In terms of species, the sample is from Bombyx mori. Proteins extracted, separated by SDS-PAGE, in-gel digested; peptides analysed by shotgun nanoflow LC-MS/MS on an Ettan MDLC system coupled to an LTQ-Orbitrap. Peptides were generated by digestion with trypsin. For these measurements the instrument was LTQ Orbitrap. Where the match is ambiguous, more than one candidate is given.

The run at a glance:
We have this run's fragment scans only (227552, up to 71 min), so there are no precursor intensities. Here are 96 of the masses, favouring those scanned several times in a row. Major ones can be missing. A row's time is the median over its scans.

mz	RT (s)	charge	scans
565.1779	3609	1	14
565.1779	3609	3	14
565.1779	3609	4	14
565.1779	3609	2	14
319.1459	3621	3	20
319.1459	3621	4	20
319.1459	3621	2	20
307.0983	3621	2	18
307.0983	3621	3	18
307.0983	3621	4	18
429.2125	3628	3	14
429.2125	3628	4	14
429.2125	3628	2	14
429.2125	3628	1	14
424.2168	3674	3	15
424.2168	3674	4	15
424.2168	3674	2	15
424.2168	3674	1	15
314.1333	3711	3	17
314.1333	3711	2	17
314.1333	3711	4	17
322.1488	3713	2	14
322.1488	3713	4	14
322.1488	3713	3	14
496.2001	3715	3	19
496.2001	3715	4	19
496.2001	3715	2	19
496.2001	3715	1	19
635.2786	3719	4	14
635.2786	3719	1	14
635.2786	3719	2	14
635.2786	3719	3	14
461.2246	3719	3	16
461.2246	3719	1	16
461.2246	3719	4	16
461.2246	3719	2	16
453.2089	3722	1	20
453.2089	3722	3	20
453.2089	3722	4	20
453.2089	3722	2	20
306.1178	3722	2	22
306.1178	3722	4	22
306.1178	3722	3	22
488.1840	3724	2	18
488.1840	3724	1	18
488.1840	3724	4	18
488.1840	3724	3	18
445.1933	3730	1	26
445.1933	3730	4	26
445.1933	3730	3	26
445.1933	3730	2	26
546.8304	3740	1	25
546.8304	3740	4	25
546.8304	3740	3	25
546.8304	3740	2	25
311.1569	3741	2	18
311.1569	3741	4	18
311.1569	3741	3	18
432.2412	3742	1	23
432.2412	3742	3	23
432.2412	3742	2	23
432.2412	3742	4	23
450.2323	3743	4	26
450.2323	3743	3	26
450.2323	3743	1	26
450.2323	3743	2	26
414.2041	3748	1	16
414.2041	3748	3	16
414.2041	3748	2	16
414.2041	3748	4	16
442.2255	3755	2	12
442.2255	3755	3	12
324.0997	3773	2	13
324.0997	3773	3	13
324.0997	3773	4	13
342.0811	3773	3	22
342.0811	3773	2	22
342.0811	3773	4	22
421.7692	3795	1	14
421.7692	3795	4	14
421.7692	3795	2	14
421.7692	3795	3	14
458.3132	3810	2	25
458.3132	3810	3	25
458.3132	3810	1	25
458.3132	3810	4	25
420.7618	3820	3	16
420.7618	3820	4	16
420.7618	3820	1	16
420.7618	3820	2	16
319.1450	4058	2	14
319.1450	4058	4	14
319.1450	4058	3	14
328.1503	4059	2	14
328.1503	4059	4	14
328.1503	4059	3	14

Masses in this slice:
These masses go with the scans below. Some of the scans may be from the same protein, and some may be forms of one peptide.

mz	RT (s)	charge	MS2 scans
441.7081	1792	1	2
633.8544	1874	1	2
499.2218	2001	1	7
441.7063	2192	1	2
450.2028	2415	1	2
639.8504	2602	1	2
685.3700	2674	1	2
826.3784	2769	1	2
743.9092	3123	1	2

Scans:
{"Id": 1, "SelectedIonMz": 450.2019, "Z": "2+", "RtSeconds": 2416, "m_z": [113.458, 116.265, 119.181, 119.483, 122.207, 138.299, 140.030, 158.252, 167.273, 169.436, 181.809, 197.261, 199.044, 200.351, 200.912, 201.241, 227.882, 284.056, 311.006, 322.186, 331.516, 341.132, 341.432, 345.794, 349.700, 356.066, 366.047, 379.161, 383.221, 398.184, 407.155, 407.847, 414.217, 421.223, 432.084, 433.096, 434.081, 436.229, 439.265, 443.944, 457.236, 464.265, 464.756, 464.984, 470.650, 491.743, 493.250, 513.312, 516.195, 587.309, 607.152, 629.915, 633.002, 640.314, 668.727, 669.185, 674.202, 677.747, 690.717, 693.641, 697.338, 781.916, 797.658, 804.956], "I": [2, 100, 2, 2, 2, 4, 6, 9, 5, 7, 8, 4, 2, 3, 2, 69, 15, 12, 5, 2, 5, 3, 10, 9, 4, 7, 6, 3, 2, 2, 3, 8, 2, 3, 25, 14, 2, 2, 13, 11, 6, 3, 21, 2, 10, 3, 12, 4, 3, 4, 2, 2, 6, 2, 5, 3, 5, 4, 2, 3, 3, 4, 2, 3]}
Best match: DSGFGGFGR, 0.70
Protein: Hemolymph protein (100313494, D0V479), if the peptide is right
Assigned peaks:
m/z 436.229: y4
m/z 493.250: y5
m/z 640.314: y6
m/z 697.338: y7
m/z 407.155: b4
m/z 379.161: a4

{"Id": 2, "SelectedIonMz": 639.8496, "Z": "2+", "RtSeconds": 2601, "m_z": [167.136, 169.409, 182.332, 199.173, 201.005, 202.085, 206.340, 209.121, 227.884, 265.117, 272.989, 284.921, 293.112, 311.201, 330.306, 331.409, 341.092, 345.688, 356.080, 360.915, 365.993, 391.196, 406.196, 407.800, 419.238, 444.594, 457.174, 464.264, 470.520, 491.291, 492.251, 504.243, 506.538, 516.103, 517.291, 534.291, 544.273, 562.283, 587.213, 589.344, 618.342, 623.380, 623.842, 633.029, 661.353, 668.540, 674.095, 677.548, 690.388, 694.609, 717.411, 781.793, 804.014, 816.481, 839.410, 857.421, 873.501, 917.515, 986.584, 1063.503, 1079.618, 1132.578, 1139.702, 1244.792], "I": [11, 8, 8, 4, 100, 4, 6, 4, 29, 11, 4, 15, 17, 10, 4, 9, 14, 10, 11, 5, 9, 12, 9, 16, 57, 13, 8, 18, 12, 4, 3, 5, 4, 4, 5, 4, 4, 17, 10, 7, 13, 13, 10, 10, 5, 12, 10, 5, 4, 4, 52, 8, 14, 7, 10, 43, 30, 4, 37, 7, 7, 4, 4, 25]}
Best match: YQ[Deamidated]LGVVTAEGIK, 0.98
Protein: Proteasome subunit beta (A0A8R2ALR6)
Assigned peaks:
m/z 517.291: y5
m/z 618.342: y6
m/z 717.411: y7
m/z 816.481: y8
m/z 873.501: y9
m/z 986.584: y10
m/z 293.112: b2
m/z 406.196: b3
m/z 562.283: b5
m/z 661.353: b6
m/z 1132.578: b11
m/z 544.273: b5-H2O
m/z 265.117: a2
m/z 534.291: a5

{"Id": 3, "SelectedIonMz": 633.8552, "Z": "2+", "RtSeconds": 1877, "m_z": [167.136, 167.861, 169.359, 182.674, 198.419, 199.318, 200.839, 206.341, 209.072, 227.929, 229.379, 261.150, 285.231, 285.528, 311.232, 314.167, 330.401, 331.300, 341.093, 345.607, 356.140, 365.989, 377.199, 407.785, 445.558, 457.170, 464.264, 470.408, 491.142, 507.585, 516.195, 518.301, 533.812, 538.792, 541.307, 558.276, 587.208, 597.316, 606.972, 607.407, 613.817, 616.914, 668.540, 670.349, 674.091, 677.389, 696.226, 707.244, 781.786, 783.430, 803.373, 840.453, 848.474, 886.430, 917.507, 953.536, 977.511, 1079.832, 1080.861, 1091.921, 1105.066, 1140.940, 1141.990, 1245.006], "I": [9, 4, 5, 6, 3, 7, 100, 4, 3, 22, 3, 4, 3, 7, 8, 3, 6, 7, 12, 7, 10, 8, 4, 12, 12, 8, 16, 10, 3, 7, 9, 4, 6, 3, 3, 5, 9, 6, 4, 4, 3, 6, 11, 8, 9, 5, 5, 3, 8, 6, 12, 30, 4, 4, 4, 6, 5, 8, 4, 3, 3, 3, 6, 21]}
Best match: AELIGLEISHGK, 0.90
Protein: Endothelial-monocyte activating polypeptide II (692809, Q2F6A4)
Assigned peaks:
m/z 541.307: y5
m/z 670.349: y6
m/z 783.430: y7
m/z 840.453: y8
m/z 953.536: y9
m/z 533.812: y10++
m/z 314.167: b3

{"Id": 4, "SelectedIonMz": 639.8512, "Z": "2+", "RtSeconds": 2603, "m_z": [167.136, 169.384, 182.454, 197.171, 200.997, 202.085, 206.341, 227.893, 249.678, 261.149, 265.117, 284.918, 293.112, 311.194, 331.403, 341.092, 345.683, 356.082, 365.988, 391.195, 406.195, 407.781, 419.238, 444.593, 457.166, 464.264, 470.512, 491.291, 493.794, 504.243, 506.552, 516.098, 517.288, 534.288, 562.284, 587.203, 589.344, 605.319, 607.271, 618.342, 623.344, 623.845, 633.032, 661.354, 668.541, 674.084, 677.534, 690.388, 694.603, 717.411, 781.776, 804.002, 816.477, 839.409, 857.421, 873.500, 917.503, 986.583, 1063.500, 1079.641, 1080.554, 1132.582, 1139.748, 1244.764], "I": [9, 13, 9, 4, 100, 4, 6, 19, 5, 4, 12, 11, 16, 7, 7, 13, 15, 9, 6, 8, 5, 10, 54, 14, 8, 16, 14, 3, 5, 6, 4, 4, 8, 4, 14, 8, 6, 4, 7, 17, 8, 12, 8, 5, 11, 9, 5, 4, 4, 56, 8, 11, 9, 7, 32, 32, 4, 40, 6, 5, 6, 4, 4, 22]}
The same precursor as scan 2 and at about the same time. Shared peaks include that scan's b5, b6, b11, y6, y7, y8, y9 and y10.
Best match: YQ[Deamidated]LGVVTAEGIK, 0.98
Protein: Proteasome subunit beta (A0A8R2ALR6)
Assigned peaks:
m/z 618.342: y6
m/z 717.411: y7
m/z 816.477: y8
m/z 873.500: y9
m/z 986.583: y10
m/z 493.794: y10++
m/z 293.112: b2
m/z 406.195: b3
m/z 562.284: b5
m/z 661.354: b6
m/z 1132.582: b11
m/z 265.117: a2
m/z 534.288: a5

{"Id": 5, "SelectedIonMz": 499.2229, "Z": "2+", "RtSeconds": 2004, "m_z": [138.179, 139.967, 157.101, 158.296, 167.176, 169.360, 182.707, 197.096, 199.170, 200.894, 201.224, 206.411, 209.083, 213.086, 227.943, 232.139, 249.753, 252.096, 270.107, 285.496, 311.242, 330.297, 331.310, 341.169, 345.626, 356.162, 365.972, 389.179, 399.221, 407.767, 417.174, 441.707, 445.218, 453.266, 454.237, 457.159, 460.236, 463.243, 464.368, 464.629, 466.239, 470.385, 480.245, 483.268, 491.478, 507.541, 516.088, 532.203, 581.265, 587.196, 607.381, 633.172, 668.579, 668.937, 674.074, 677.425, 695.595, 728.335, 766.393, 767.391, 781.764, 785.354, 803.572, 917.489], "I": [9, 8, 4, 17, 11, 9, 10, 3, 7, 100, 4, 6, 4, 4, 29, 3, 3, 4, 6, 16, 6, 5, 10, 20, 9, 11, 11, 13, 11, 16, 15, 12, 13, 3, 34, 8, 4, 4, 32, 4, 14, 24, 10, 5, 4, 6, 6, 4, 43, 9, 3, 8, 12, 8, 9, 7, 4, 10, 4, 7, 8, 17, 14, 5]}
Best match: N[Deamidated]PGFDSFGR, 0.99
Protein: Hemolymph protein (100313494, D0V479)
Assigned peaks:
m/z 232.139: y2
m/z 466.239: y4
m/z 581.265: y5
m/z 728.335: y6
m/z 785.354: y7
m/z 441.707: y8++
m/z 213.086: b2
m/z 270.107: b3
m/z 417.174: b4
m/z 532.203: b5
m/z 252.096: b3-H2O
m/z 389.179: a4

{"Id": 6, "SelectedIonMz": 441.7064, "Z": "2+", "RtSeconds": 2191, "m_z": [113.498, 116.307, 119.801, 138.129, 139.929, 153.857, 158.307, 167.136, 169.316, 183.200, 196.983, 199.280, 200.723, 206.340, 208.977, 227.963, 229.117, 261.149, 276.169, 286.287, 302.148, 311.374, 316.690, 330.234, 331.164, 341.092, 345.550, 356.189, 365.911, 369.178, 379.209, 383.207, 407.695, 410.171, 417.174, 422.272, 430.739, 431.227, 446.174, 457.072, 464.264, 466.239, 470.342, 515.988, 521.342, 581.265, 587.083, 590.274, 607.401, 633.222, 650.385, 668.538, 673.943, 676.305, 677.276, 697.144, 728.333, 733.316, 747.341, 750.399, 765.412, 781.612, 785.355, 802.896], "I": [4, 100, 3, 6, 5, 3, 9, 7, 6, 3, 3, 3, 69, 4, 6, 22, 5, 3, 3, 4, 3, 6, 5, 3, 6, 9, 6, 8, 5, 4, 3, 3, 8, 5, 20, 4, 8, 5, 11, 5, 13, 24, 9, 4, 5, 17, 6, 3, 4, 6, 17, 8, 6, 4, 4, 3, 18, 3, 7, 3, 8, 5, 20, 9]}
Compared with scan 5, this peptide measures about 115.03 Da lighter. Shared peaks include that scan's y4, y5, y6 and y7. Moved by the same mass: that scan's b4 to 302.148 (b3 here), b5 to 417.174 (b4 here).
Best match: PGFDSFGR, 0.99
Protein: Hemolymph protein (100313494, D0V479)
Assigned peaks:
m/z 379.209: y3
m/z 466.239: y4
m/z 581.265: y5
m/z 728.333: y6
m/z 785.355: y7
m/z 302.148: b3
m/z 417.174: b4

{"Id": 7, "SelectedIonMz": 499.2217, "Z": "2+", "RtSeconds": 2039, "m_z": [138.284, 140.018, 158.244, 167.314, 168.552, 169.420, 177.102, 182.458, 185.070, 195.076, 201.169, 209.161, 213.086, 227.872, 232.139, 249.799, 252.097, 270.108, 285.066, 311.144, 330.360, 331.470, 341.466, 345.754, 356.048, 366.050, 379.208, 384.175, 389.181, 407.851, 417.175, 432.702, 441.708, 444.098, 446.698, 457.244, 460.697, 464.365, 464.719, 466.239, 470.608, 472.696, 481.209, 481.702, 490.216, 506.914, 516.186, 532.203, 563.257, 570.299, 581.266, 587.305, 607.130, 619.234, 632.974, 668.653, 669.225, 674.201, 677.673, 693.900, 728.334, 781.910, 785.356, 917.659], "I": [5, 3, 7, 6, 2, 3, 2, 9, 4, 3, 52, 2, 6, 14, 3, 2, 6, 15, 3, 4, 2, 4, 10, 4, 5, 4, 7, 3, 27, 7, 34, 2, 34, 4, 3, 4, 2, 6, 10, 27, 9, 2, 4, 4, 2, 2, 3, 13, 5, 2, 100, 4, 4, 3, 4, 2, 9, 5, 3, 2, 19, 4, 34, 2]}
Same precursor as scan 5. The peaks in common include scan 5's b4, b5, y2, y4, y5, y6, y7 and y8++.
Best match: N[Deamidated]PGFDSFGR, 0.99
Protein: Hemolymph protein (100313494, D0V479)
Assigned peaks:
m/z 232.139: y2
m/z 379.208: y3
m/z 466.239: y4
m/z 581.266: y5
m/z 728.334: y6
m/z 785.356: y7
m/z 441.708: y8++
m/z 213.086: b2
m/z 270.108: b3
m/z 417.175: b4
m/z 532.203: b5
m/z 619.234: b6
m/z 563.257: y5-H2O
m/z 384.175: y7-H2O++
m/z 432.702: y8-H2O++
m/z 195.076: b2-H2O
m/z 252.097: b3-H2O
m/z 389.181: a4
m/z 490.216: parent-H2O++

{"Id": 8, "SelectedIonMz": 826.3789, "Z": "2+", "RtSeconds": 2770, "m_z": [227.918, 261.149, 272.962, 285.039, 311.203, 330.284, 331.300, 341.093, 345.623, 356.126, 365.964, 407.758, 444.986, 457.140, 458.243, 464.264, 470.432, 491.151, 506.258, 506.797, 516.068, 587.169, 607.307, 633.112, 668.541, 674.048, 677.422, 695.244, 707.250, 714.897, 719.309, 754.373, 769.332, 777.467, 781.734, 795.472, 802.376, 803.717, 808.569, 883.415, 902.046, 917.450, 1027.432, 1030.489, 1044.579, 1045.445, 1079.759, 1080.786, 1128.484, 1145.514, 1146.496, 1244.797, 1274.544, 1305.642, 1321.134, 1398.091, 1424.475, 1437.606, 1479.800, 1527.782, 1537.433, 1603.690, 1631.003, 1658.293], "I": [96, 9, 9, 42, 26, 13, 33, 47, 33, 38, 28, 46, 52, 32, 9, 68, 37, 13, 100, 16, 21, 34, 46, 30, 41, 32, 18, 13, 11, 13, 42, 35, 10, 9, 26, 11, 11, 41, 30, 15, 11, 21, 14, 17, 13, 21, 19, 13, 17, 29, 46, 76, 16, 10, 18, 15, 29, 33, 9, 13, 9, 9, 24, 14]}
Best match: TLYEDFEFTPFDK, 0.99
Protein: GDP-L-fucose synthase (A0A8R2QY22)
Assigned peaks:
m/z 506.258: y4
m/z 607.307: y5
m/z 754.373: y6
m/z 883.415: y7
m/z 1030.489: y8
m/z 1145.514: y9
m/z 1274.544: y10
m/z 1437.606: y11
m/z 719.309: y11++
m/z 769.332: b6
m/z 1045.445: b8
m/z 1146.496: b9
m/z 1027.432: b8-H2O
m/z 1128.484: b9-H2O

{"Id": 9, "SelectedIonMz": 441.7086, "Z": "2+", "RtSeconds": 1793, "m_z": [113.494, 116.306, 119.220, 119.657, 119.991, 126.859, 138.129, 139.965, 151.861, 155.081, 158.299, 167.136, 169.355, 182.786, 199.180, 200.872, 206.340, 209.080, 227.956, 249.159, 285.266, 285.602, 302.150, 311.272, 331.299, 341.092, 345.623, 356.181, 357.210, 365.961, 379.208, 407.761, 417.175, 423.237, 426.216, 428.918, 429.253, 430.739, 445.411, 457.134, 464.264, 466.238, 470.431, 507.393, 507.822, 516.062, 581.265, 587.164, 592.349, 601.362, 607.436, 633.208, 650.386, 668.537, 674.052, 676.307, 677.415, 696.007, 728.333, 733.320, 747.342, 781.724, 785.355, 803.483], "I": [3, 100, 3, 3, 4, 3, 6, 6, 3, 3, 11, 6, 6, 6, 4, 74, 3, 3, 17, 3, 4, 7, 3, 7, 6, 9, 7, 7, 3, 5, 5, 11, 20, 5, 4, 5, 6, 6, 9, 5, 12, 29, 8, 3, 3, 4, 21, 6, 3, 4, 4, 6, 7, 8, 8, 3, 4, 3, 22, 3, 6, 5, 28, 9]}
The same precursor as scan 6, but 7 min earlier. Shared peaks include scan 6's b3, b4, y3, y4, y5, y6 and y7.
Best match: PGFDSFGR, 0.99
Protein: Hemolymph protein (100313494, D0V479)
Assigned peaks:
m/z 379.208: y3
m/z 466.238: y4
m/z 581.265: y5
m/z 728.333: y6
m/z 785.355: y7
m/z 155.081: b2
m/z 302.150: b3
m/z 417.175: b4

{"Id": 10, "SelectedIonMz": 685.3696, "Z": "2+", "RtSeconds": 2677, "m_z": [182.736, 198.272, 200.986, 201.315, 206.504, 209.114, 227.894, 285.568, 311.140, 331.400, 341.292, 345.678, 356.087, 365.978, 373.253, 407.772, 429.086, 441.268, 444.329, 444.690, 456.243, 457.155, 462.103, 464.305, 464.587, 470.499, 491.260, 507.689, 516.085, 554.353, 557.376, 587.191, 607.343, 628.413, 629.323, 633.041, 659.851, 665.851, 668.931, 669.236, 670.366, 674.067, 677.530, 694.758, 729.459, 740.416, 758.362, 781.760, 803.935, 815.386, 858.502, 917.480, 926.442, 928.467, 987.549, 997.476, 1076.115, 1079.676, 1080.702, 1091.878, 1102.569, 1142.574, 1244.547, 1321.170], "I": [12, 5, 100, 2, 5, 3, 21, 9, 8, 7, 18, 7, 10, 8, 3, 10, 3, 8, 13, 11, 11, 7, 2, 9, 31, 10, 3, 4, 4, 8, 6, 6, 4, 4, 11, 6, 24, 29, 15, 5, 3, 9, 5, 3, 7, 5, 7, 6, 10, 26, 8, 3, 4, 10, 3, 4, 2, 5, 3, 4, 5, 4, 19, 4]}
Best match: GPLDQ[Deamidated]ETAIAVVR, 0.90
Protein: Proteasome subunit beta (A0A8R2ALR6)
Assigned peaks:
m/z 373.253: y3
m/z 557.376: y5
m/z 628.413: y6
m/z 729.459: y7
m/z 858.502: y8
m/z 987.549: y9
m/z 1102.569: y10
m/z 926.442: b9
m/z 997.476: b10

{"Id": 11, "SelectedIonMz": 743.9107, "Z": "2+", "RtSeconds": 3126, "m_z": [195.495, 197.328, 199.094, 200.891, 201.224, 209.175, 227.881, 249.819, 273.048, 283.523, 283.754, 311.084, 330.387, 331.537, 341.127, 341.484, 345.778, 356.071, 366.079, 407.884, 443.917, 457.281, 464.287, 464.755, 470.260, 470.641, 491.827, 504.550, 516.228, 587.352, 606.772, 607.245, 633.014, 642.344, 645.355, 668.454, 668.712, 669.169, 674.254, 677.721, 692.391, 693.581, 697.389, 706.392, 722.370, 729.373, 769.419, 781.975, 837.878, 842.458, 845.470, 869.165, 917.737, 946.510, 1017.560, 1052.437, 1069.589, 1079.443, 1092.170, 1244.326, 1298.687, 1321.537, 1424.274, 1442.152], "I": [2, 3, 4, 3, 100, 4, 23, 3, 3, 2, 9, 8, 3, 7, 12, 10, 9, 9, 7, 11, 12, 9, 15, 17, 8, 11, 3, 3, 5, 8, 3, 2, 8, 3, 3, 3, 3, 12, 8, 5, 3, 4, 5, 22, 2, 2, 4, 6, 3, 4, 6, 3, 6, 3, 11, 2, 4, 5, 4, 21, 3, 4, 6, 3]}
Best match: GLEGIATSLGGIGTAIG, 0.90
Protein: Hemolymph protein (100313494, D0V479)
Assigned peaks:
m/z 645.355: y8
m/z 845.470: y10
m/z 946.510: y11
m/z 1017.560: y12
m/z 470.260: b5
m/z 642.344: b7
m/z 729.373: b8
m/z 842.458: b9
m/z 1069.589: b12
m/z 1298.687: b15

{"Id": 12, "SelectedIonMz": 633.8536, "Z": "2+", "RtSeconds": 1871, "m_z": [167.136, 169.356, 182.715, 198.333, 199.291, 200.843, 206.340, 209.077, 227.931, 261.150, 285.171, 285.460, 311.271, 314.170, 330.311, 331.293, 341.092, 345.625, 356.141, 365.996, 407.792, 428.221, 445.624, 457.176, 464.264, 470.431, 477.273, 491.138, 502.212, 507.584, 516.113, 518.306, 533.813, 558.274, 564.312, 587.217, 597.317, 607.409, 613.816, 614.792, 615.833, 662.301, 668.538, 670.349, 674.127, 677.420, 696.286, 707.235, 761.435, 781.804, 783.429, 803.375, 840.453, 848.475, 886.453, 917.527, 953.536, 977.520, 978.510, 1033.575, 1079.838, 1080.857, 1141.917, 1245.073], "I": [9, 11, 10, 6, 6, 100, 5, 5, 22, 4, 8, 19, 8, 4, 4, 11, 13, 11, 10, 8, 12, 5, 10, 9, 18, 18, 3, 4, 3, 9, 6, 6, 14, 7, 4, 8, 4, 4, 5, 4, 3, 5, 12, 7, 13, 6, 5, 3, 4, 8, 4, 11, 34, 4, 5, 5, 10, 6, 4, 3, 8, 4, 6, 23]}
Same precursor as scan 3 and at about the same time. Shared peaks include that scan's b3, y6, y7, y8, y9 and y10++.
Best match: AELIGLEISHGK, 0.90
Protein: Endothelial-monocyte activating polypeptide II (692809, Q2F6A4)
Assigned peaks:
m/z 428.221: y4
m/z 670.349: y6
m/z 783.429: y7
m/z 840.453: y8
m/z 953.536: y9
m/z 477.273: y9++
m/z 533.813: y10++
m/z 314.170: b3

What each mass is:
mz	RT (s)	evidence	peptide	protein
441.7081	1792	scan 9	PGFDSFGR	Hemolymph protein (D0V479)
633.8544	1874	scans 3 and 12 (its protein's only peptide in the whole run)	AELIGLEISHGK	Endothelial-monocyte activating polypeptide II (Q2F6A4) (rests on one peptide)
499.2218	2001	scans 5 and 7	N[Deamidated]PGFDSFGR	Hemolymph protein (D0V479)
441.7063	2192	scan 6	PGFDSFGR	Hemolymph protein (D0V479)
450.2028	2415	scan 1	DSGFGGFGR (uncertain)	Hemolymph protein (D0V479), if the peptide is right
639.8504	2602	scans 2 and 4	YQ[Deamidated]LGVVTAEGIK	Proteasome subunit beta (A0A8R2ALR6)
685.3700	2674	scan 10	GPLDQ[Deamidated]ETAIAVVR	Proteasome subunit beta (A0A8R2ALR6)
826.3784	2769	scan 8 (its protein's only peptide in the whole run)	TLYEDFEFTPFDK	GDP-L-fucose synthase (A0A8R2QY22) (rests on one peptide)
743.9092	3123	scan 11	GLEGIATSLGGIGTAIG	Hemolymph protein (D0V479)

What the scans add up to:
- Scans 2, 4 and 10: 2 peptides of Proteasome subunit beta (A0A8R2ALR6). These scans cover residues 203-215 and 232-243 of its 262 residues.
- Scans 5, 6, 7, 9 and 11: 3 peptides of Hemolymph protein (100313494, D0V479). These scans cover residues 74-82 and 186-202 of its 215 residues. Scan 1 may belong here too.